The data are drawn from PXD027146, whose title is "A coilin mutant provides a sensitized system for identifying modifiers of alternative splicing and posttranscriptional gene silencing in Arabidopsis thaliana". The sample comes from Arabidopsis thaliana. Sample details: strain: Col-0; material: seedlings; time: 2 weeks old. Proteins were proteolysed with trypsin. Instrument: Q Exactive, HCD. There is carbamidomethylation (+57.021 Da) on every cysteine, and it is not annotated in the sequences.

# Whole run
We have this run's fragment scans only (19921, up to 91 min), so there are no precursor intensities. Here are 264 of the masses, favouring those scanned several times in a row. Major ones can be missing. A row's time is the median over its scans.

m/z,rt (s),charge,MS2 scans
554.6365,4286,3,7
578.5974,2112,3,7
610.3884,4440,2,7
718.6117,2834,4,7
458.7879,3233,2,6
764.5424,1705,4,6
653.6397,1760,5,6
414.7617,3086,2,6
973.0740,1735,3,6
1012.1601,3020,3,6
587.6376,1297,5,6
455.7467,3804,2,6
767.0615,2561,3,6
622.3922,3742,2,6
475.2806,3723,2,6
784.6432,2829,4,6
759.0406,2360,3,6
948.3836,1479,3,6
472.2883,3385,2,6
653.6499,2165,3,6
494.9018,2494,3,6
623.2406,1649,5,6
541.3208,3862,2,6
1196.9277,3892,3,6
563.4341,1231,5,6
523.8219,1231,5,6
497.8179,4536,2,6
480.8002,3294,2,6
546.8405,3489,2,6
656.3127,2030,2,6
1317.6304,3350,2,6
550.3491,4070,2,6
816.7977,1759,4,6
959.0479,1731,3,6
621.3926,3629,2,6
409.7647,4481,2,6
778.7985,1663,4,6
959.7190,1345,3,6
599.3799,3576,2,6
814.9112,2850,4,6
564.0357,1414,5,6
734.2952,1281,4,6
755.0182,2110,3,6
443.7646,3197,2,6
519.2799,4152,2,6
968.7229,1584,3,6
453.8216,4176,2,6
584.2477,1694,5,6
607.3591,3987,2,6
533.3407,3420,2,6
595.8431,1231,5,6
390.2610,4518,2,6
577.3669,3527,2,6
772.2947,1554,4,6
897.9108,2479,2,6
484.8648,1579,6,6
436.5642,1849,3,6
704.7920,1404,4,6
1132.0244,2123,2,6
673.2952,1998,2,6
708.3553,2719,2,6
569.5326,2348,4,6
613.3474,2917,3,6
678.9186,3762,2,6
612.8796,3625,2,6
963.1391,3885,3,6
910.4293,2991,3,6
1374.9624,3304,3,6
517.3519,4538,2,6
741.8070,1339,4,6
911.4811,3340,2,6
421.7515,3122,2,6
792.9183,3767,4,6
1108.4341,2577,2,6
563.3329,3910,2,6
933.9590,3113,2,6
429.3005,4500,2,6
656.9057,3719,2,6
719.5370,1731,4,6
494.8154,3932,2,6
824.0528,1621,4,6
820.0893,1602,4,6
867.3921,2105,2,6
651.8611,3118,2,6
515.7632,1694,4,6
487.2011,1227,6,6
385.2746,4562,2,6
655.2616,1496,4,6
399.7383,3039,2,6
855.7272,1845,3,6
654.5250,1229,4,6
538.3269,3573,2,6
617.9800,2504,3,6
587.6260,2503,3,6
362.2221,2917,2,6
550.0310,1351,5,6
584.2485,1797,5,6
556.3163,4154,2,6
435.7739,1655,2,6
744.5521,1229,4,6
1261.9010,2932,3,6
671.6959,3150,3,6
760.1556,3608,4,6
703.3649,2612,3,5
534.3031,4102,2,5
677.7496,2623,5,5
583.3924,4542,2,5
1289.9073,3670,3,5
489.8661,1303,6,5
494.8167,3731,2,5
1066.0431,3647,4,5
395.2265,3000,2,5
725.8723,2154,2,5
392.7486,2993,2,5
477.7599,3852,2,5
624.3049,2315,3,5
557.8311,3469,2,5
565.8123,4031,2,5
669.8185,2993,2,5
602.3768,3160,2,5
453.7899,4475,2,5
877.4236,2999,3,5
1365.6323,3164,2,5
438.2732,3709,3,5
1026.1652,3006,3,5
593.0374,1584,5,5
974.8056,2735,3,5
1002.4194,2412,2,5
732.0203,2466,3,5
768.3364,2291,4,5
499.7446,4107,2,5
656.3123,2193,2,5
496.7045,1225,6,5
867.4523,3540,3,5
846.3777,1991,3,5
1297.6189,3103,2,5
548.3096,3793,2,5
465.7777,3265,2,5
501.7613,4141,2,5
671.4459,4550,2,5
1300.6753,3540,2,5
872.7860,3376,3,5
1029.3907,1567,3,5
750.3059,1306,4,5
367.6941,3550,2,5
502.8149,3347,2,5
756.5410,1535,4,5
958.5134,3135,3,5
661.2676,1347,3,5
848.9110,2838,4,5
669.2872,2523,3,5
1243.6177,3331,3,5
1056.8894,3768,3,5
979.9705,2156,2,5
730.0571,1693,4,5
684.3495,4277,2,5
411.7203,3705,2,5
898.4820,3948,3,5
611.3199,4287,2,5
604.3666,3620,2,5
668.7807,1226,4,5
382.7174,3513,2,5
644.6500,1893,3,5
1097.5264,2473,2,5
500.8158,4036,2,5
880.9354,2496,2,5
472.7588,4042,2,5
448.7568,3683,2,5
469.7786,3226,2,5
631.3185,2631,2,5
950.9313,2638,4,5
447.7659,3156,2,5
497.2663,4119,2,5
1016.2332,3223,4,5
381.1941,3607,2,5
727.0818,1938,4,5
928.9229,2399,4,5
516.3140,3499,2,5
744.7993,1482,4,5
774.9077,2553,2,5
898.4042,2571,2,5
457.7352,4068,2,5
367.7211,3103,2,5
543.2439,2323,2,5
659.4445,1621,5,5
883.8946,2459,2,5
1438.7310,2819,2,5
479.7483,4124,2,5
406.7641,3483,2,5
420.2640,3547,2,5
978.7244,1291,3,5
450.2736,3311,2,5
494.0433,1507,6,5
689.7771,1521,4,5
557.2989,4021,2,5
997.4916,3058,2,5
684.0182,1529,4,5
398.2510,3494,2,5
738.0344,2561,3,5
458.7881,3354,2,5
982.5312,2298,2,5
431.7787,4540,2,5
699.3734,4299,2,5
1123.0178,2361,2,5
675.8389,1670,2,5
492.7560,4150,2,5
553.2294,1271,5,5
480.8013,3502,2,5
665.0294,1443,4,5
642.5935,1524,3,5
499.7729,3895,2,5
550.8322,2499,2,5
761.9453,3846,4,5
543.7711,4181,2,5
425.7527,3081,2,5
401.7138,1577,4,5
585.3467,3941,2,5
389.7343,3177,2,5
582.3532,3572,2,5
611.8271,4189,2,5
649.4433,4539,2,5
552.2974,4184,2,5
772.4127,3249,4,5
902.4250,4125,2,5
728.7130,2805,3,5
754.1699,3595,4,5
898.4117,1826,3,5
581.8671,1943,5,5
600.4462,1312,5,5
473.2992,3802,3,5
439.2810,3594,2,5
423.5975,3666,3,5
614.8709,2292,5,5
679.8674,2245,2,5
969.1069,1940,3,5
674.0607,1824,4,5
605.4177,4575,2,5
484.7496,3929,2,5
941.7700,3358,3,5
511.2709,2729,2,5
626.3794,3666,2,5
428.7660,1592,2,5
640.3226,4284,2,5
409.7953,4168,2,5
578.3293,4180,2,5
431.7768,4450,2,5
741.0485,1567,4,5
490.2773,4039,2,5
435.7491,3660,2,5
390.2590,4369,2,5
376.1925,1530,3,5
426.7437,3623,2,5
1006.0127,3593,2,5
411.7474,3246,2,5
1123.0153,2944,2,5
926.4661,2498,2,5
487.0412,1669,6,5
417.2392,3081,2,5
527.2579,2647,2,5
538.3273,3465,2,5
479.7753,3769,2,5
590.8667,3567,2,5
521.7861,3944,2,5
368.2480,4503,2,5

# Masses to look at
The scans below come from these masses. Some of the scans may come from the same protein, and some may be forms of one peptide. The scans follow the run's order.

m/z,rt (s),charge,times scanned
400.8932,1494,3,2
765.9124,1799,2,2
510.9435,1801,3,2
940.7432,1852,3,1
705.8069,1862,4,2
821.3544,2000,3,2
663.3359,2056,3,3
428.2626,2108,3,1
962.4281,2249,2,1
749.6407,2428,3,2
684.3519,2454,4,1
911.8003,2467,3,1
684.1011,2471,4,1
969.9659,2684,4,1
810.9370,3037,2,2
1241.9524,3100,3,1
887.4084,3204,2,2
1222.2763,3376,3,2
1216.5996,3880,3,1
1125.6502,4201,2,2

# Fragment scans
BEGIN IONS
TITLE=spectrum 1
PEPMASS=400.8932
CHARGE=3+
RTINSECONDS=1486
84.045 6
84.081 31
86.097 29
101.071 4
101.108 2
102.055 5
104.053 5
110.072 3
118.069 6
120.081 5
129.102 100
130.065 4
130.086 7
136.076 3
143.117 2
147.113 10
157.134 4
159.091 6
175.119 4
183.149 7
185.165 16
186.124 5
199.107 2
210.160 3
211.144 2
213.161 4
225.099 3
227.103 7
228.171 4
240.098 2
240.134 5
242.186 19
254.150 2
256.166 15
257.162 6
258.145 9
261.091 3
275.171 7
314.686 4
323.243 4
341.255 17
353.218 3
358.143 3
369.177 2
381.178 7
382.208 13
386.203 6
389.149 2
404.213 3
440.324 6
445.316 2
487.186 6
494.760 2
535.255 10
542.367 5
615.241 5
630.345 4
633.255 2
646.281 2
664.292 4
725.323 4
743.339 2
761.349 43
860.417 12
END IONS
Explained peaks: 147.113 -> y1; 275.171 -> y2; 404.213 -> y3; 535.255 -> y4; 664.292 -> y5; 761.349 -> y6; 381.178 -> y6++; 860.417 -> y7; 494.760 -> y8++; 213.161 -> b2; 341.255 -> b3; 440.324 -> b4; 129.102 -> y1-H2O; 130.086 -> y1-NH3; 257.162 -> y2-H2O; 258.145 -> y2-NH3; 386.203 -> y3-H2O; 646.281 -> y5-H2O; 743.339 -> y6-H2O; 323.243 -> b3-H2O; 185.165 -> a2; 358.143 -> int. PEM; 389.149 -> int. MEQ; 487.186 -> int. PEME; 615.241 -> int. PEMEQ; 84.045 -> Imm-E-H2O; 84.081 -> Imm-K-NH3; 86.097 -> Imm-L/I; 101.071 -> Imm-Q; 101.108 -> Imm-K; 102.055 -> Imm-E; 104.053 -> Imm-M
Possible peptides:
#1 VLKVPEMEQK (high, 99%)
Source protein: Clathrin interactor EPSIN 1 (EPSIN1, Q8VY07)

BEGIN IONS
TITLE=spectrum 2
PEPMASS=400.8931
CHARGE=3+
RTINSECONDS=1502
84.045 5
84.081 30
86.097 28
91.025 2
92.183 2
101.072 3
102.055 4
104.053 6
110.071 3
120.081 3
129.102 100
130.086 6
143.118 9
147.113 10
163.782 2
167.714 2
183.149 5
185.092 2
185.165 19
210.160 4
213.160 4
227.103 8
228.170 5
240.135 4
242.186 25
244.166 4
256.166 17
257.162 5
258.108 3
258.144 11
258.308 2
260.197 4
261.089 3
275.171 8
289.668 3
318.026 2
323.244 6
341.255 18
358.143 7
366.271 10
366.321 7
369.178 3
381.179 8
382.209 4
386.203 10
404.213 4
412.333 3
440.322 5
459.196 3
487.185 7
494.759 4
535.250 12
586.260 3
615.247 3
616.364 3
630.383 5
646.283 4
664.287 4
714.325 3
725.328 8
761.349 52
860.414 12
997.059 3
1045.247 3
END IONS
Same precursor as scan 1 and at about the same time. Shared peaks include scan 1's y1, y2, y3, y4, y6, y6++, y7 and y8++.
Explained peaks: 147.113 -> y1; 275.171 -> y2; 404.213 -> y3; 535.250 -> y4; 761.349 -> y6; 381.179 -> y6++; 860.414 -> y7; 494.759 -> y8++; 213.160 -> b2; 341.255 -> b3; 440.322 -> b4; 129.102 -> y1-H2O; 130.086 -> y1-NH3; 257.162 -> y2-H2O; 258.144 -> y2-NH3; 386.203 -> y3-H2O; 646.283 -> y5-H2O; 323.244 -> b3-H2O; 185.165 -> a2; 227.103 -> int. PE; 228.170 -> int. KV; 242.186 -> int. LK; 258.108 -> int. EQ; 261.089 -> int. EM; 358.143 -> int. PEM; 487.185 -> int. PEME; 615.247 -> int. PEMEQ; 84.045 -> Imm-E-H2O; 84.081 -> Imm-K-NH3; 86.097 -> Imm-L/I; 101.072 -> Imm-Q; 102.055 -> Imm-E; 104.053 -> Imm-M
Possible peptides:
#1 VLKVPEMEQK (high, 99%)
Source protein: Clathrin interactor EPSIN 1 (EPSIN1, Q8VY07)

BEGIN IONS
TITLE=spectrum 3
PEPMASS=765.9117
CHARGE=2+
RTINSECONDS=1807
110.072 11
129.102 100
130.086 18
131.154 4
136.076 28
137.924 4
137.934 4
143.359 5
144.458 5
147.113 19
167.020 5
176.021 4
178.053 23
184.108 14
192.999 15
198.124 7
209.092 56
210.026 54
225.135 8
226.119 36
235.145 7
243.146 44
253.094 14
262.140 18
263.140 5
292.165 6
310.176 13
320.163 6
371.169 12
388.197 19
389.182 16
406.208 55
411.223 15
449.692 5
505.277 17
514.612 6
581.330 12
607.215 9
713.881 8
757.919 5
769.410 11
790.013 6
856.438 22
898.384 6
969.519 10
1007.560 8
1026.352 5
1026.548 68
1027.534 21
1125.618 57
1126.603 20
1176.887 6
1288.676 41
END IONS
Explained peaks: 147.113 -> y1; 310.176 -> y2; 411.223 -> y3; 581.330 -> y5; 769.410 -> y7; 856.438 -> y8; 969.519 -> y9; 1026.548 -> y10; 1125.618 -> y11; 1288.676 -> y12; 243.146 -> b2; 406.208 -> b3; 505.277 -> b4; 129.102 -> y1-H2O; 130.086 -> y1-NH3; 292.165 -> y2-H2O; 225.135 -> b2-H2O; 226.119 -> b2-NH3; 388.197 -> b3-H2O; 389.182 -> b3-NH3; 235.145 -> int. YV-CO; 263.140 -> int. YV; 320.163 -> int. YVG; 136.076 -> Imm-Y
Possible peptides:
#1 NKYVGLSSTGITYK (high, 99%)
Source protein: Clathrin interactor EPSIN 1 (EPSIN1, Q8VY07)

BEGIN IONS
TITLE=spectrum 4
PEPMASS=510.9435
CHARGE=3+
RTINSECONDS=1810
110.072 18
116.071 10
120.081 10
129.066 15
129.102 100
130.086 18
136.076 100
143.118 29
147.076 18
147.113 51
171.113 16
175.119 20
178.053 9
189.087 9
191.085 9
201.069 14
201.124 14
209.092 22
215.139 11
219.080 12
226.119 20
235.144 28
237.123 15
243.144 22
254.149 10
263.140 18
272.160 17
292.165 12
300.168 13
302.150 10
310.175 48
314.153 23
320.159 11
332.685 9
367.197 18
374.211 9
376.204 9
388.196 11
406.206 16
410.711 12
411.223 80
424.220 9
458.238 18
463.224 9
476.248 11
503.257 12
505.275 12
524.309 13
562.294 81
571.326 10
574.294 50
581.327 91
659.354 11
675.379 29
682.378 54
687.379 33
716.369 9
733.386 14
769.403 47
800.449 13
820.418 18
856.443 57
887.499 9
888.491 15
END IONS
The same neutral mass as scan 3, at another charge and at about the same time. Shared peaks include that scan's b3, b4, y1, y2, y3, y5, y7 and y8.
Explained peaks: 147.113 -> y1; 310.175 -> y2; 411.223 -> y3; 524.309 -> y4; 581.327 -> y5; 682.378 -> y6; 769.403 -> y7; 856.443 -> y8; 243.144 -> b2; 406.206 -> b3; 505.275 -> b4; 562.294 -> b5; 675.379 -> b6; 129.102 -> y1-H2O; 130.086 -> y1-NH3; 292.165 -> y2-H2O; 147.076 -> y2-NH3++; 254.149 -> y4-NH3++; 332.685 -> y6-H2O++; 376.204 -> y7-H2O++; 226.119 -> b2-NH3; 388.196 -> b3-H2O; 143.118 -> int. GL-CO; 171.113 -> int. GL; 189.087 -> int. ST; 201.124 -> int. LS; 215.139 -> int. IT; 235.144 -> int. YV-CO; 263.140 -> int. YV; 272.160 -> int. TGI; 320.159 -> int. YVG; 136.076 -> Imm-Y
Possible peptides:
#1 NKYVGLSSTGITYK (high, 99%)
Source protein: Clathrin interactor EPSIN 1 (EPSIN1, Q8VY07)
Likely also present: MSLLAEAQR (2+, m/z 509.77): 175.119 -> y1; 219.080 -> b2; 374.211 -> y3; 503.257 -> y4; 574.294 -> y5; 687.379 -> y6

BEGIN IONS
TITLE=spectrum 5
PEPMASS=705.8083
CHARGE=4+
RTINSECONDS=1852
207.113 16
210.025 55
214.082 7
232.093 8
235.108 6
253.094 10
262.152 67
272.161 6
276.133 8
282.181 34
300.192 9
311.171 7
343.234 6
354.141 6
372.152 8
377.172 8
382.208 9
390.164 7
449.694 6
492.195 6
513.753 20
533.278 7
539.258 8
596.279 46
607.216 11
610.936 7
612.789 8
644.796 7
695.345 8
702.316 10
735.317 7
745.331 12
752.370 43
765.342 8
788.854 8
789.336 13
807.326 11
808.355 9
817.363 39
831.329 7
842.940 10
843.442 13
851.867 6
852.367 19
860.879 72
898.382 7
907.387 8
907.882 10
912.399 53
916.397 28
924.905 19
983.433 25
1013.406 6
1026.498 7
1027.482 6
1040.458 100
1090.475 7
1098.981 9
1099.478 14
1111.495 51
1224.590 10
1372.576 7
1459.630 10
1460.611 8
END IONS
Explained peaks: 262.152 -> y2; 377.172 -> y3; 533.278 -> y4; 1026.498 -> y8; 513.753 -> y8++; 644.796 -> y10++; 745.331 -> y12++; 788.854 -> y13++; 817.363 -> y14++; 860.879 -> y15++; 924.905 -> y16++; 1098.981 -> y20++; 232.093 -> b3; 390.164 -> b5; 808.355 -> y14-H2O++; 851.867 -> y15-H2O++; 852.367 -> y15-NH3++; 916.397 -> y16-NH3++; 1090.475 -> y20-NH3++; 214.082 -> b3-H2O; 372.152 -> b5-H2O; 807.326 -> b10-H2O; 1099.478 -> y20++ iso1
Possible peptides:
#1 SGSSASFGGSFQSGSSNFDSYKDRDSR (high, 99%)
Source protein: Clathrin interactor EPSIN 1 (EPSIN1, Q8VY07)
Likely also present: VSLAGACGVGGYGSR (2+, m/z 705.84): 300.192 -> b3; 539.258 -> y5; 596.279 -> y6; 695.345 -> y7; 752.370 -> y8; 912.399 -> y9; 983.433 -> y10; 1040.458 -> y11; 1111.495 -> y12

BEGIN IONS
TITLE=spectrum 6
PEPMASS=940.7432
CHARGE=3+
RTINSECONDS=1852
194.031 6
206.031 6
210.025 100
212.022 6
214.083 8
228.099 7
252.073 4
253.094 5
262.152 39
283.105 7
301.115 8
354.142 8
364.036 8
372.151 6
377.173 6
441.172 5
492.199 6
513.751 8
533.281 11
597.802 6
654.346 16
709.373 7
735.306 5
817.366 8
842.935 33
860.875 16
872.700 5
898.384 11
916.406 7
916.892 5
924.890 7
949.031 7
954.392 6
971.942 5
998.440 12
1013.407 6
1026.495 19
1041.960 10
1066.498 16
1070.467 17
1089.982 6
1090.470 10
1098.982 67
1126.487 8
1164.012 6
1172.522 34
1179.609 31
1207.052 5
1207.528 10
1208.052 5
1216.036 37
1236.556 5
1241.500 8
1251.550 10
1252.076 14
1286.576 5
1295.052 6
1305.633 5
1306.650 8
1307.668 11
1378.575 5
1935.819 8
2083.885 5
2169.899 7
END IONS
The same neutral mass as scan 5, at another charge and at about the same time. The peaks in common include scan 5's y2, y3, y4, y8, y8++, y14++, y15++ and y20++.
Explained peaks: 262.152 -> y2; 377.173 -> y3; 533.281 -> y4; 1026.495 -> y8; 513.751 -> y8++; 817.366 -> y14++; 860.875 -> y15++; 998.440 -> y17++; 1041.960 -> y18++; 1070.467 -> y19++; 1098.982 -> y20++; 1172.522 -> y21++; 1216.036 -> y22++; 1251.550 -> y23++; 1295.052 -> y24++; 916.406 -> y16-NH3++; 1089.982 -> y20-H2O++; 1090.470 -> y20-NH3++; 1164.012 -> y21-NH3++; 1207.528 -> y22-NH3++; 1286.576 -> y24-NH3++; 214.083 -> b3-H2O; 301.115 -> b4-H2O; 372.151 -> b5-H2O; 954.392 -> b11-H2O
Possible peptides:
#1 SGSSASFGGSFQSGSSNFDSYKDRDSR (high, 99%)
Source protein: Clathrin interactor EPSIN 1 (EPSIN1, Q8VY07)

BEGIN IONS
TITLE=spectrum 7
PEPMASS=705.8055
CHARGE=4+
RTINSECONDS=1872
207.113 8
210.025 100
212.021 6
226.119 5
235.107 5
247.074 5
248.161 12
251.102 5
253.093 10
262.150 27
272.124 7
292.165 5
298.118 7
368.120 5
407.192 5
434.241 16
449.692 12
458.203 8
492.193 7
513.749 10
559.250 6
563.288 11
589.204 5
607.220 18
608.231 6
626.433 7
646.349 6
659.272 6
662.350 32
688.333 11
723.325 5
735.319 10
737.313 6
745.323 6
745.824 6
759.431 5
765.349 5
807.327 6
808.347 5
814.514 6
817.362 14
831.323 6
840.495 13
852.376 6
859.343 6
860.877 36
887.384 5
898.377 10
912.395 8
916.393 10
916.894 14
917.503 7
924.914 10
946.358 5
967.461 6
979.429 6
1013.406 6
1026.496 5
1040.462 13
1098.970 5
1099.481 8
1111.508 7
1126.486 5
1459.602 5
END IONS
The same precursor as scan 5 and at about the same time. The peaks in common include that scan's y2, y8, y8++, y12++, y14++, y15++, y16++ and y20++.
Explained peaks: 262.150 -> y2; 1026.496 -> y8; 513.749 -> y8++; 745.323 -> y12++; 817.362 -> y14++; 860.877 -> y15++; 924.914 -> y16++; 1098.970 -> y20++; 808.347 -> y14-H2O++; 852.376 -> y15-NH3++; 916.393 -> y16-NH3++; 807.327 -> b10-H2O; 407.192 -> int. YKD; 745.824 -> y12++ iso1; 916.894 -> y16-NH3++ iso1; 1099.481 -> y20++ iso1
Possible peptides:
#1 SGSSASFGGSFQSGSSNFDSYKDRDSR (fairly high, 90%)
Source protein: Clathrin interactor EPSIN 1 (EPSIN1, Q8VY07)

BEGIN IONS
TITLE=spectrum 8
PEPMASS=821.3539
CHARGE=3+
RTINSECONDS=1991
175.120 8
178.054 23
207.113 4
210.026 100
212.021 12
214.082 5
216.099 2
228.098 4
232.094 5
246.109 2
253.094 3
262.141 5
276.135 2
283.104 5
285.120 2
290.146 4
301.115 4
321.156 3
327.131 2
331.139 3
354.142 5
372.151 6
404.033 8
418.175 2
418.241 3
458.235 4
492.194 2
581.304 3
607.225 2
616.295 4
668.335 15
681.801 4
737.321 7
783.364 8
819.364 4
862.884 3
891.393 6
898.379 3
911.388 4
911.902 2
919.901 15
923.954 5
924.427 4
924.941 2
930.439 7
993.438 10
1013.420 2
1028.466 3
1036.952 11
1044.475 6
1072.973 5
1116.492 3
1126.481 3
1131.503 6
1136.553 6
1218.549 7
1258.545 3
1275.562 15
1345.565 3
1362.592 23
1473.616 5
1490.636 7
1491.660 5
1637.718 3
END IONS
Against scan 7, the neutral mass is about 358.15 Da lighter. Shifted by that mass, divided by the ion's charge: scan 7's y8 to 668.335 (y5 here), y15++ to 681.801 (y12++ here), y20++ to 919.901 (y17++ here).
Explained peaks: 175.120 -> y1; 290.146 -> y2; 418.241 -> y3; 581.304 -> y4; 668.335 -> y5; 783.364 -> y6; 930.439 -> y7; 1044.475 -> y8; 1131.503 -> y9; 1218.549 -> y10; 1275.562 -> y11; 1362.592 -> y12; 681.801 -> y12++; 1490.636 -> y13; 1637.718 -> y14; 819.364 -> y14++; 862.884 -> y15++; 891.393 -> y16++; 919.901 -> y17++; 993.438 -> y18++; 1036.952 -> y19++; 232.094 -> b3; 1258.545 -> y11-NH3; 1345.565 -> y12-NH3; 1473.616 -> y13-NH3; 737.321 -> y13-NH3++; 911.388 -> y17-NH3++; 214.082 -> b3-H2O; 301.115 -> b4-H2O; 372.151 -> b5-H2O; 216.099 -> int. QS; 228.098 -> int. SSA-H2O; 246.109 -> int. SSA; 276.135 -> int. FQ
Possible peptides:
#1 SGSSASFGGSFQSGSSNFDSYKDR (high, 99%)
Source protein: Clathrin interactor EPSIN 1 (EPSIN1, Q8VY07)

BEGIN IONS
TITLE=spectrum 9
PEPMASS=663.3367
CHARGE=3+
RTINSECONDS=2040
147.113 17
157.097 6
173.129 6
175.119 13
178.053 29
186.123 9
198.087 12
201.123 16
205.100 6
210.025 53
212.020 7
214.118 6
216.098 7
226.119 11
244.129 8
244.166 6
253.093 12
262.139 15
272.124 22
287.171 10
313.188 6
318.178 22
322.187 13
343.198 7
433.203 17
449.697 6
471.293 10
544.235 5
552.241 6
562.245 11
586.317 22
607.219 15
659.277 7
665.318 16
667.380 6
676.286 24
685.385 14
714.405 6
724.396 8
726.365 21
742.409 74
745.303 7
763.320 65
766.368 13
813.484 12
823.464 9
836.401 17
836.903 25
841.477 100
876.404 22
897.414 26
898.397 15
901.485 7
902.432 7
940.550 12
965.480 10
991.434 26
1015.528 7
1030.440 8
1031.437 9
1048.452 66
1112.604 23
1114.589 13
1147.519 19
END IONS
Explained peaks: 147.113 -> y1; 318.178 -> y3; 433.203 -> y4; 562.245 -> y5; 676.286 -> y6; 763.320 -> y7; 876.404 -> y8; 991.434 -> y9; 1048.452 -> y10; 1147.519 -> y11; 287.171 -> b3; 471.293 -> b5; 586.317 -> b6; 685.385 -> b7; 343.198 -> b7++; 742.409 -> b8; 841.477 -> b9; 940.550 -> b10; 1112.604 -> b12; 244.129 -> y2-NH3; 544.235 -> y5-H2O; 745.303 -> y7-H2O; 1030.440 -> y10-H2O; 1031.437 -> y10-NH3; 667.380 -> b7-H2O; 724.396 -> b8-H2O; 823.464 -> b9-H2O; 813.484 -> a9; 157.097 -> int. VG; 173.129 -> int. SL-CO; 201.123 -> int. SL; 272.124 -> int. DVG; 313.188 -> int. GVVG
Possible peptides:
#1 KASLADVGVVGDLSNEDGNK (high, 99%)
Source protein: Clathrin interactor EPSIN 1 (EPSIN1, Q8VY07)

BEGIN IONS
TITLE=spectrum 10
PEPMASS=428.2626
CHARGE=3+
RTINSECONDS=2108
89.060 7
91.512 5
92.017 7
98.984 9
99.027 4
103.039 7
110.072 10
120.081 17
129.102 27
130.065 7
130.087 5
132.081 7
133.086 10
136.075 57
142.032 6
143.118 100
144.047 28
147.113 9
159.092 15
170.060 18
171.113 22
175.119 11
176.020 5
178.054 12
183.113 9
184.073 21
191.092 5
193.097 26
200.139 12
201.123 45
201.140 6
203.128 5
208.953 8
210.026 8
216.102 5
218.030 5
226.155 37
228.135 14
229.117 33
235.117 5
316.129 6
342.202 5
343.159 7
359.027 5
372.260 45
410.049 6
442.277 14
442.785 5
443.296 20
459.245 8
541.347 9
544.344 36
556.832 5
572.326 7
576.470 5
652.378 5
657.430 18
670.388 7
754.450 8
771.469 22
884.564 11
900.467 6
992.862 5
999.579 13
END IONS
Explained peaks: 147.113 -> y1; 372.260 -> y3; 443.296 -> y4; 544.344 -> y5; 657.430 -> y6; 771.469 -> y7; 884.564 -> y8; 442.785 -> y8++; 999.579 -> y9; 556.832 -> y10++; 171.113 -> b2; 129.102 -> y1-H2O; 130.087 -> y1-NH3; 754.450 -> y7-NH3; 143.118 -> a2; 342.202 -> int. LID; 343.159 -> int. DLN
Possible peptides:
#1 GLIDLNITAPKK (high, 99%)
Source protein: Clathrin interactor EPSIN 1 (EPSIN1, Q8VY07)

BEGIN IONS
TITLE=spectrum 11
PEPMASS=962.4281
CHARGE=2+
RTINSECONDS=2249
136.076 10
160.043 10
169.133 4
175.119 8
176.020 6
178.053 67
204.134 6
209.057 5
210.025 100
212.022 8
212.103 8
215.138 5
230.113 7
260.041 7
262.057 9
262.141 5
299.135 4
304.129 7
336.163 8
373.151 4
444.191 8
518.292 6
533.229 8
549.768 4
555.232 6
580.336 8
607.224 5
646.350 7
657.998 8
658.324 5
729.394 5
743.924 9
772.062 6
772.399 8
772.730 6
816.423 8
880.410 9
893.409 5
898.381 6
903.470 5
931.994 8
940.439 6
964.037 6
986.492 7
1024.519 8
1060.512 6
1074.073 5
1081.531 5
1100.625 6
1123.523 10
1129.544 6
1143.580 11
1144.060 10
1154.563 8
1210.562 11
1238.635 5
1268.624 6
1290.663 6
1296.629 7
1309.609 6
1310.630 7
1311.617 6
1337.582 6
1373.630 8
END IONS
Explained peaks: 204.134 -> y2; 518.292 -> y6; 646.350 -> y8; 880.410 -> y10; 1123.523 -> y12; 1210.562 -> y13; 1373.630 -> y14; 230.113 -> b3; 816.423 -> y10-CH4SO; 1309.609 -> y14-CH4SO; 212.103 -> b3-H2O; 533.229 -> b6-H2O; 136.076 -> Imm-Y
Possible peptides:
#1 ASAASYYSGWSM(ox)GAGSGLGK (fairly high, 90%)
Source protein: Clathrin interactor EPSIN 1 (EPSIN1, Q8VY07)

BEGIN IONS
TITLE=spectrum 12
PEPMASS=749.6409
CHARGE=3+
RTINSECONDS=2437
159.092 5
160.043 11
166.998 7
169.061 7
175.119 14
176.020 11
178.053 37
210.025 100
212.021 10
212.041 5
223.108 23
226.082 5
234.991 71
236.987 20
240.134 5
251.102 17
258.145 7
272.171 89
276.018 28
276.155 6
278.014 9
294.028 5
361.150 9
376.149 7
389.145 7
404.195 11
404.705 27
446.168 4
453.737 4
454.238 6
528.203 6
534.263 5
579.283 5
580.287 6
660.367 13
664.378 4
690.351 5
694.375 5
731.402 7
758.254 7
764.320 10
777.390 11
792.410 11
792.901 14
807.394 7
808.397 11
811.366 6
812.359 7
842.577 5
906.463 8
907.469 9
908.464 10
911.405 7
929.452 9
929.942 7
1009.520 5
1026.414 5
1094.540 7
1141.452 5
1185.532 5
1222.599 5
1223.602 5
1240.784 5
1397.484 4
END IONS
Explained peaks: 175.119 -> y1; 272.171 -> y2; 534.263 -> y4; 764.320 -> y6; 1026.414 -> y8; 1141.452 -> y9; 251.102 -> b2; 579.283 -> b6; 223.108 -> a2; 240.134 -> int. AAP; 258.145 -> int. VSA; 528.203 -> int. PSNND
Possible peptides:
#1 SYVSAAPSNNDDDFDDFDPR (fairly high, 90%)
Source protein: Clathrin interactor EPSIN 1 (EPSIN1, Q8VY07)

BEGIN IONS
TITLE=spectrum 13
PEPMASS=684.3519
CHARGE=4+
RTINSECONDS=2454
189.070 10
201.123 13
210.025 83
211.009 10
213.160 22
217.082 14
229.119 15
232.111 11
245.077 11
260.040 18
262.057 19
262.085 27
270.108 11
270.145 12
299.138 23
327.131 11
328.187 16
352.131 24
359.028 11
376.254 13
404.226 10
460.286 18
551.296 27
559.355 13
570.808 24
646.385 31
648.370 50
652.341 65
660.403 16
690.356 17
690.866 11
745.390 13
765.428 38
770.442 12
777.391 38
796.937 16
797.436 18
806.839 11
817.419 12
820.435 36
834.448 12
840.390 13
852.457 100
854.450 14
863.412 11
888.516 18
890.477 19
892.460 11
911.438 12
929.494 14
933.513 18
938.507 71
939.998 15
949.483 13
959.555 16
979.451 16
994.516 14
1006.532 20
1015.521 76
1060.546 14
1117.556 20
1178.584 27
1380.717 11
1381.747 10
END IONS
Explained peaks: 376.254 -> y3; 646.385 -> y6; 888.516 -> y8; 959.555 -> y9; 796.937 -> y16++; 938.507 -> y18++; 1117.556 -> y21++; 745.390 -> y21+++; 213.160 -> b2; 328.187 -> b3; 929.494 -> y18-H2O++; 994.516 -> y19-NH3++; 840.390 -> b8-H2O; 979.451 -> b19-NH3++; 797.436 -> y16++ iso1
Possible peptides:
#1 VLDATDNEPWGPHGTALAEIAQATKK at M+1 (fairly high, 85%)
#2 none of these (very low, 15%)
Source protein: Clathrin interactor EPSIN 1 (EPSIN1, Q8VY07)

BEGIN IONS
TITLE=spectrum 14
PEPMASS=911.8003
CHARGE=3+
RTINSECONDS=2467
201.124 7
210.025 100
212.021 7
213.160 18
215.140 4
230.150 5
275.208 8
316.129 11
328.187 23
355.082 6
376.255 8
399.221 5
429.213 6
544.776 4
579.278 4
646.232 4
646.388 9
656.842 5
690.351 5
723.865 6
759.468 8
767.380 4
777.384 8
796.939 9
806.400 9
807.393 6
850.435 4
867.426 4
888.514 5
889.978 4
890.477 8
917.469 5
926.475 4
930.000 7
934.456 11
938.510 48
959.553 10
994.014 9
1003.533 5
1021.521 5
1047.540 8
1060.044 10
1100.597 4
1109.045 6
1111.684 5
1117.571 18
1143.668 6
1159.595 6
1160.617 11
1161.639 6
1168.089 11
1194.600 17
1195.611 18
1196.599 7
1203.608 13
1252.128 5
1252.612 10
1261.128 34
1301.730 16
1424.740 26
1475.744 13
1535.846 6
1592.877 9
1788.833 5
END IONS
Explained peaks: 275.208 -> y2; 376.255 -> y3; 646.388 -> y6; 759.468 -> y7; 888.514 -> y8; 959.553 -> y9; 1143.668 -> y11; 1301.730 -> y13; 1535.846 -> y15; 1592.877 -> y16; 796.939 -> y16++; 889.978 -> y17++; 938.510 -> y18++; 1060.044 -> y20++; 1117.571 -> y21++; 1168.089 -> y22++; 1203.608 -> y23++; 1261.128 -> y24++; 213.160 -> b2; 328.187 -> b3; 399.221 -> b4; 930.000 -> y18-NH3++; 994.014 -> y19-H2O++; 1109.045 -> y21-NH3++; 1194.600 -> y23-H2O++; 1252.128 -> y24-H2O++; 1252.612 -> y24-NH3++; 230.150 -> int. TK; 890.477 -> y17++ iso1
Possible peptides:
#1 VLDATDNEPWGPHGTALAEIAQATKK (high, 99%)
Source protein: Clathrin interactor EPSIN 1 (EPSIN1, Q8VY07)

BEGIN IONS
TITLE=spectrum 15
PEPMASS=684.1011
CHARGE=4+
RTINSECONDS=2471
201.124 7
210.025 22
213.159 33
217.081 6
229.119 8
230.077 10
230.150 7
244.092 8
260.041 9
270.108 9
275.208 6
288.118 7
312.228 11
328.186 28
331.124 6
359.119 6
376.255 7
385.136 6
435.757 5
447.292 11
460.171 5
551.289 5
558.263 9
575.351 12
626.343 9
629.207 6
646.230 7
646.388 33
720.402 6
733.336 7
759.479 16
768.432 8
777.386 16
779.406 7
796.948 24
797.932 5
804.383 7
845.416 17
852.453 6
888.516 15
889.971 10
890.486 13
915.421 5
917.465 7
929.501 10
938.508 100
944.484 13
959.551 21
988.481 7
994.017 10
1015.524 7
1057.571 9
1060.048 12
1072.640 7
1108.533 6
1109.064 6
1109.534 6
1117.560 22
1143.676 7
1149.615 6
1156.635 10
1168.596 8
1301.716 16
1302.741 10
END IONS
The same neutral mass as scan 14, in a different charge state and at about the same time. Recurring here: scan 14's y8, y9, y11, y16++, y17++, y18++, y20++ and y21++.
Explained peaks: 275.208 -> y2; 376.255 -> y3; 447.292 -> y4; 575.351 -> y5; 646.388 -> y6; 759.479 -> y7; 888.516 -> y8; 959.551 -> y9; 1072.640 -> y10; 1143.676 -> y11; 768.432 -> y15++; 796.948 -> y16++; 889.971 -> y17++; 938.508 -> y18++; 1060.048 -> y20++; 1117.560 -> y21++; 213.159 -> b2; 328.186 -> b3; 435.757 -> y8-H2O++; 929.501 -> y18-H2O++; 994.017 -> y19-H2O++; 201.124 -> int. LD-CO; 217.081 -> int. TD; 229.119 -> int. LD; 230.077 -> int. DN; 230.150 -> int. TK; 244.092 -> int. NE; 270.108 -> int. DAT-H2O; 288.118 -> int. DAT; 331.124 -> int. TDN; 359.119 -> int. DNE; 460.171 -> int. TDNE
Possible peptides:
#1 VLDATDNEPWGPHGTALAEIAQATKK (high, 99%)
Source protein: Clathrin interactor EPSIN 1 (EPSIN1, Q8VY07)
Likely also present: LVVIVDVVDQNR (2+, m/z 684.89): 312.228 -> b3; 845.416 -> y7; 944.484 -> y8; 1156.635 -> y10

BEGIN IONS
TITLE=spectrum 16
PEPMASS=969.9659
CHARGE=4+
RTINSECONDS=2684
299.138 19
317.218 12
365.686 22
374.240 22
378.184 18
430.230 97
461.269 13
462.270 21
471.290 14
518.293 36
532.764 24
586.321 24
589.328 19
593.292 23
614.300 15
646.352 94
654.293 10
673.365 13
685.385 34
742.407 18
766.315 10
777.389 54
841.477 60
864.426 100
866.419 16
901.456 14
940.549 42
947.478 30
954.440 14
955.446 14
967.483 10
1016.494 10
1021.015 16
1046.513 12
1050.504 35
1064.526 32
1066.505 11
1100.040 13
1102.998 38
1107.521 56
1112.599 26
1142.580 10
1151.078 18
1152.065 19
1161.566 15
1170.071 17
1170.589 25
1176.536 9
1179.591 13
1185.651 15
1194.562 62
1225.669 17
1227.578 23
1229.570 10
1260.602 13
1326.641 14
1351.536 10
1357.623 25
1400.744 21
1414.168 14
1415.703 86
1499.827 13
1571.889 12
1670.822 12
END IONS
Against scan 9, the neutral mass is about 1888.85 Da heavier. The peaks in common include that scan's b5, b6, b7, b8, b9, b10 and b12.
Explained peaks: 317.218 -> y3; 374.240 -> y4; 461.269 -> y5; 518.293 -> y6; 589.328 -> y7; 646.352 -> y8; 777.389 -> y9; 864.426 -> y10; 1050.504 -> y11; 1107.521 -> y12; 1194.562 -> y13; 1357.623 -> y14; 954.440 -> y20++; 471.290 -> b5; 586.321 -> b6; 685.385 -> b7; 742.407 -> b8; 841.477 -> b9; 940.549 -> b10; 1112.599 -> b12; 1225.669 -> b13; 1670.822 -> b17; 1021.015 -> b21++; 1064.526 -> b22++; 1100.040 -> b23++; 1260.602 -> b26++; 1414.168 -> b29++; 1176.536 -> y13-H2O; 1066.505 -> y22-H2O++; 462.270 -> b10-NH3++; 1170.071 -> b25-H2O++; 1170.589 -> b25-NH3++
Possible peptides:
#1 KASLADVGVVGDLSNEDGNKASAASYYSGWSMGAGSGLGK (high, 99%)
Source protein: Clathrin interactor EPSIN 1 (EPSIN1, Q8VY07)

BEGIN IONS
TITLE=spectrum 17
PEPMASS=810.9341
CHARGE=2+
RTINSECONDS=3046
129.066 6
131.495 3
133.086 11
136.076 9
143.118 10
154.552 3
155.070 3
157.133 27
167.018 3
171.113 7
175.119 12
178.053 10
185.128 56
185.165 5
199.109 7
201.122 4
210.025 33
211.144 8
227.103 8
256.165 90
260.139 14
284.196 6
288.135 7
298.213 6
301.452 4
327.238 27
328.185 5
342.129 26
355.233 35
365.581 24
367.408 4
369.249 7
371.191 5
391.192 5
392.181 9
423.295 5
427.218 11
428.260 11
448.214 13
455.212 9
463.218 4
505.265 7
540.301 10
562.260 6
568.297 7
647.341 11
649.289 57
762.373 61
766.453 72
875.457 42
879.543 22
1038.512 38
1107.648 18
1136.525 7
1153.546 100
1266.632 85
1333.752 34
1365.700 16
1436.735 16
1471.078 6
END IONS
Explained peaks: 175.119 -> y1; 391.192 -> y3; 448.214 -> y4; 562.260 -> y5; 649.289 -> y6; 762.373 -> y7; 875.457 -> y8; 1038.512 -> y9; 1153.546 -> y10; 1266.632 -> y11; 1365.700 -> y12; 1436.735 -> y13; 185.128 -> b2; 256.165 -> b3; 355.233 -> b4; 1136.525 -> y10-NH3; 157.133 -> a2; 327.238 -> a4; 143.118 -> int. AV-CO; 171.113 -> int. AV; 201.122 -> int. IS; 284.196 -> int. LAV; 328.185 -> int. VID; 392.181 -> int. IDY; 505.265 -> int. IDYL; 136.076 -> Imm-Y
Possible peptides:
#1 ALAVIDYLISNGSER (high, 99%)
Source protein: Clathrin interactor EPSIN 1 (EPSIN1, Q8VY07)
Likely also present: TWPEDILPLQPVGR (2+, m/z 810.94): 288.135 -> b2; 428.260 -> y4; 766.453 -> y7; 879.543 -> y8; 1107.648 -> y10; 1333.752 -> y12

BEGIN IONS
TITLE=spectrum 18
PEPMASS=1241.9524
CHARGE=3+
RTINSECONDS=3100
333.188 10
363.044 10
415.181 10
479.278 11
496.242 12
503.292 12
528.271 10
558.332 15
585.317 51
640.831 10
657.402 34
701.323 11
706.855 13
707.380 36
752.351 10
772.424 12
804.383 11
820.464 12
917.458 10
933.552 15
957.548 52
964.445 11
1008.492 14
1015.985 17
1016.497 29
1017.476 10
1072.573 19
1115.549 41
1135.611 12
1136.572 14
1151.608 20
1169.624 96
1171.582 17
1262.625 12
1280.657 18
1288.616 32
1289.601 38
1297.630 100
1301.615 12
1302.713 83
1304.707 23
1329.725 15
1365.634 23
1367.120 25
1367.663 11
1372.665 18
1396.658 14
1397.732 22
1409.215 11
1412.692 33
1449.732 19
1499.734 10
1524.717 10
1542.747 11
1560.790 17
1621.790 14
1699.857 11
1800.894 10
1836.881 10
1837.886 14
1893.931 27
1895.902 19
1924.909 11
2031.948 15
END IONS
Explained peaks: 558.332 -> y5; 657.402 -> y6; 772.424 -> y7; 957.548 -> y9; 479.278 -> y9++; 1072.573 -> y10; 1169.624 -> y11; 585.317 -> y11++; 1397.732 -> y13; 1560.790 -> y14; 1836.881 -> y16; 1409.215 -> y25++; 415.181 -> b4; 528.271 -> b5; 1008.492 -> b9; 1171.582 -> b10; 1412.692 -> b12; 706.855 -> b12++; 1499.734 -> b13; 1699.857 -> b15; 1800.894 -> b16; 1151.608 -> y11-H2O; 1280.657 -> y12-H2O; 640.831 -> y12-H2O++; 1837.886 -> y16 iso1
Possible peptides:
#1 AVDEIIEHTYQISSLTSFEYVEPN(deam)GKDVGINVR (high, 99%)
Source protein: Clathrin interactor EPSIN 1 (EPSIN1, Q8VY07)

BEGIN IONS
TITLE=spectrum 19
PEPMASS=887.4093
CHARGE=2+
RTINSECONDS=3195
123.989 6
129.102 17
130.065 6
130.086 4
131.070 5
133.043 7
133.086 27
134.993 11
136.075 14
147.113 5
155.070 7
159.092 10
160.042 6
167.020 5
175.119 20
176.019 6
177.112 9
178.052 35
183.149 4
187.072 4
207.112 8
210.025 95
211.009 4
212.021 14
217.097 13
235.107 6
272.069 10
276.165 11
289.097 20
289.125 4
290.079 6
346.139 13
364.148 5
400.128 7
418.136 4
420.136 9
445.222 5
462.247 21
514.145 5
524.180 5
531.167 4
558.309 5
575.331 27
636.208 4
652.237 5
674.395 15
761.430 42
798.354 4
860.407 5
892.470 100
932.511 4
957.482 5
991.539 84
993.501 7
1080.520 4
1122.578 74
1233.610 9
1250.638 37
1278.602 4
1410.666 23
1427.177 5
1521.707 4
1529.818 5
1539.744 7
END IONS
Explained peaks: 175.119 -> y1; 276.165 -> y2; 462.247 -> y3; 575.331 -> y4; 674.395 -> y5; 761.430 -> y6; 892.470 -> y7; 991.539 -> y8; 1122.578 -> y9; 1250.638 -> y10; 1410.666 -> y11; 235.107 -> b2; 364.148 -> b3; 524.180 -> b4; 652.237 -> b5; 445.222 -> y3-NH3; 1233.610 -> y10-NH3; 1521.707 -> y12-H2O; 217.097 -> b2-H2O; 346.139 -> b3-H2O; 207.112 -> a2; 272.069 -> int. EC-H2O; 289.097 -> int. CQ; 290.079 -> int. EC; 400.128 -> int. ECQ-H2O; 418.136 -> int. ECQ; 420.136 -> int. CQM; 133.043 -> Imm-C(cam); 159.092 -> Imm-W
Possible peptides:
#1 FSECQMVMSVLWTR (high, 99%)
Source protein: Clathrin interactor EPSIN 1 (EPSIN1, Q8VY07)

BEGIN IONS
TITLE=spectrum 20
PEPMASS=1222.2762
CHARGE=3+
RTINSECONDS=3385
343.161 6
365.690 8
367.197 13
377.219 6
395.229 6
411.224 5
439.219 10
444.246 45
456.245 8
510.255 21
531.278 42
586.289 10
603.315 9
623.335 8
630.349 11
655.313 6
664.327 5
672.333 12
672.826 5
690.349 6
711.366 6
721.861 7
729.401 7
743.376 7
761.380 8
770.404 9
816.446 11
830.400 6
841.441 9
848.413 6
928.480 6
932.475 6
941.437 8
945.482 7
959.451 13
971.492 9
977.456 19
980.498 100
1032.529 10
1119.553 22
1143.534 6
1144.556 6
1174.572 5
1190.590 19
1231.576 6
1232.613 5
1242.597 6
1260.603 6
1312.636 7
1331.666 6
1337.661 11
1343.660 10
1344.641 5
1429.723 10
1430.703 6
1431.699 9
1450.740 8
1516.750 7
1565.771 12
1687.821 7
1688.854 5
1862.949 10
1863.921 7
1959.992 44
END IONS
Explained peaks: 444.246 -> y4; 531.278 -> y5; 630.349 -> y6; 816.446 -> y8; 945.482 -> y9; 1032.529 -> y10; 1119.553 -> y11; 1190.590 -> y12; 1337.661 -> y13; 1450.740 -> y14; 1565.771 -> y15; 1862.949 -> y18; 1959.992 -> y19; 980.498 -> y19++; 343.161 -> b3; 456.245 -> b4; 603.315 -> b5; 690.349 -> b6; 761.380 -> b7; 848.413 -> b8; 977.456 -> b9; 1260.603 -> b12; 971.492 -> y19-H2O++; 439.219 -> b4-NH3; 586.289 -> b5-NH3; 672.333 -> b6-H2O; 743.376 -> b7-H2O; 830.400 -> b8-H2O; 959.451 -> b9-H2O; 1143.534 -> b11-H2O; 1242.597 -> b12-H2O; 1343.660 -> b13-H2O; 1344.641 -> b13-NH3; 1687.821 -> b17-H2O; 1232.613 -> a12; 367.197 -> int. APPT; 395.229 -> int. PPTV; 510.255 -> int. PPTVD; 623.335 -> int. PPTVDL
Possible peptides:
#1 QVDLFSASEPSVTVSSAPPTVDLFASSESVVSPEAK (high, 99%)
Source protein: Clathrin interactor EPSIN 1 (EPSIN1, Q8VY07)

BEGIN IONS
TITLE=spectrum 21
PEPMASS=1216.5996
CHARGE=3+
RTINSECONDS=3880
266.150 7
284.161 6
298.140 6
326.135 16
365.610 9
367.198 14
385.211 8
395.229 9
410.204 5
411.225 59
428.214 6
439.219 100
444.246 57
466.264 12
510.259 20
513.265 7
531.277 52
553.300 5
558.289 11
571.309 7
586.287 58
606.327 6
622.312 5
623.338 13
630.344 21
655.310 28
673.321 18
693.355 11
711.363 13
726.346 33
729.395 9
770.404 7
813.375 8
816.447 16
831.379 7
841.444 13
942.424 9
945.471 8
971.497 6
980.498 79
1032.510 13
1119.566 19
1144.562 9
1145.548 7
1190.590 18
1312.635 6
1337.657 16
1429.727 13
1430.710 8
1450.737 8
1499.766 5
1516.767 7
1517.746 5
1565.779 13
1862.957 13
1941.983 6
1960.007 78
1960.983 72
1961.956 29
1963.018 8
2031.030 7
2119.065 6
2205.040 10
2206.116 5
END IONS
Relative to scan 20, the neutral mass is about 17.03 Da lighter. Shared peaks include scan 20's y11, y12, y13, y14, y15, y18, y19 and y19++. Shifted by that mass: that scan's b3 to 326.135, b4 to 439.219, b5 to 586.287, b6 to 673.321, b8 to 831.379.
Explained peaks: 444.246 -> y4; 531.277 -> y5; 630.344 -> y6; 816.447 -> y8; 1032.510 -> y10; 1119.566 -> y11; 1190.590 -> y12; 1337.657 -> y13; 1450.737 -> y14; 1565.779 -> y15; 1862.957 -> y18; 1960.007 -> y19; 980.498 -> y19++; 2031.030 -> y20; 326.135 -> b3; 439.219 -> b4; 586.287 -> b5; 673.321 -> b6; 831.379 -> b8; 513.265 -> y5-H2O; 1941.983 -> y19-H2O; 971.497 -> y19-H2O++; 655.310 -> b6-H2O; 726.346 -> b7-H2O; 813.375 -> b8-H2O; 942.424 -> b9-H2O; 298.140 -> a3; 411.225 -> a4; 558.289 -> a5; 266.150 -> int. APP; 284.161 -> int. PSV; 367.198 -> int. APPT; 385.211 -> int. PSVT; 395.229 -> int. PPTV; 510.259 -> int. PPTVD; 571.309 -> int. PSVTVS; 623.338 -> int. PPTVDL
Possible peptides:
#1 (pyro)-QVDLFSASEPSVTVSSAPPTVDLFASSESVVSPEAK (high, 99%)
Source protein: Clathrin interactor EPSIN 1 (EPSIN1, Q8VY07)

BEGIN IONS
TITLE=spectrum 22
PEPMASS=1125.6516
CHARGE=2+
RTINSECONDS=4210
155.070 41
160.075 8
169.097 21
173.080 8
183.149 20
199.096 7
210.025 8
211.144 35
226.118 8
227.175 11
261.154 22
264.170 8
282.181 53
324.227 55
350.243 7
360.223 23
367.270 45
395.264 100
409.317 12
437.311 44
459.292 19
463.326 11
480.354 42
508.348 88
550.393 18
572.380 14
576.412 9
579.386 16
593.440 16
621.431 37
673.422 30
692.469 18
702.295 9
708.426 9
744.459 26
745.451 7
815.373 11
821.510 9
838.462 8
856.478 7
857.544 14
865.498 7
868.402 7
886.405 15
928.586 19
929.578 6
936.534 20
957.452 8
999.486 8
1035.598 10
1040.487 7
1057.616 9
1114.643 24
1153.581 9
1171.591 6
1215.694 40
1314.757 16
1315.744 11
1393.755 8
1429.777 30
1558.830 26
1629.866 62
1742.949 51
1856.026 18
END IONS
Explained peaks: 261.154 -> y2; 360.223 -> y3; 459.292 -> y4; 572.380 -> y5; 673.422 -> y6; 744.459 -> y7; 857.544 -> y8; 928.586 -> y9; 1057.616 -> y10; 1114.643 -> y11; 1215.694 -> y12; 1314.757 -> y13; 1429.777 -> y14; 1558.830 -> y15; 1629.866 -> y16; 1742.949 -> y17; 1856.026 -> y18; 169.097 -> b2; 282.181 -> b3; 395.264 -> b4; 508.348 -> b5; 621.431 -> b6; 692.469 -> b7; 821.510 -> b8; 936.534 -> b9; 1035.598 -> b10; 1393.755 -> b14; 264.170 -> b3-H2O; 367.270 -> a4; 480.354 -> a5; 593.440 -> a6; 183.149 -> int. PL-CO; 211.144 -> int. PL; 227.175 -> int. LL; 324.227 -> int. PLL; 437.311 -> int. PLLI; 550.393 -> int. PLLII
Possible peptides:
#1 APLLIIAEDVTGEALATLVVNK (high, 99%)
Source protein: Chaperonin 60 subunit alpha 1, chloroplastic (CPN60A1, P21238)

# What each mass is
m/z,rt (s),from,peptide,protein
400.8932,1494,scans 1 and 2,VLKVPEMEQK,EPSIN1
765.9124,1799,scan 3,NKYVGLSSTGITYK,EPSIN1
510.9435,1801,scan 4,NKYVGLSSTGITYK,EPSIN1
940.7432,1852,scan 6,SGSSASFGGSFQSGSSNFDSYKDRDSR,EPSIN1
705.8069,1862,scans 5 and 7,SGSSASFGGSFQSGSSNFDSYKDRDSR,EPSIN1
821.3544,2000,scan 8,SGSSASFGGSFQSGSSNFDSYKDR,EPSIN1
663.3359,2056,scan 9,KASLADVGVVGDLSNEDGNK,EPSIN1
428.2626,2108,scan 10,GLIDLNITAPKK,EPSIN1
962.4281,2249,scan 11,ASAASYYSGWSM(ox)GAGSGLGK,EPSIN1
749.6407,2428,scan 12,SYVSAAPSNNDDDFDDFDPR,EPSIN1
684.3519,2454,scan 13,VLDATDNEPWGPHGTALAEIAQATKK at M+1,EPSIN1
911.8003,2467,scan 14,VLDATDNEPWGPHGTALAEIAQATKK,EPSIN1
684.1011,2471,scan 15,VLDATDNEPWGPHGTALAEIAQATKK,EPSIN1
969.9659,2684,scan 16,KASLADVGVVGDLSNEDGNKASAASYYSGWSMGAGSGLGK,EPSIN1
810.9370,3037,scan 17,ALAVIDYLISNGSER,EPSIN1
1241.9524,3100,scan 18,AVDEIIEHTYQISSLTSFEYVEPN(deam)GKDVGINVR,EPSIN1
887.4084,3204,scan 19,FSECQMVMSVLWTR,EPSIN1
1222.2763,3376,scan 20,QVDLFSASEPSVTVSSAPPTVDLFASSESVVSPEAK,EPSIN1
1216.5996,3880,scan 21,(pyro)-QVDLFSASEPSVTVSSAPPTVDLFASSESVVSPEAK,EPSIN1
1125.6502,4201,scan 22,APLLIIAEDVTGEALATLVVNK,CPN60A1

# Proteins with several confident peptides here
- Scans 1, 2, 3, 4, 5, 6, 7, 8, 9, 10, 11, 12, 13, 14, 15, 16, 17, 18, 19, 20 and 21: 14 peptides of Clathrin interactor EPSIN 1 (EPSIN1, Q8VY07). These scans cover residues 22-71, 85-132, 160-200, 254-273, 344-379 and 469-519 of its 560 residues.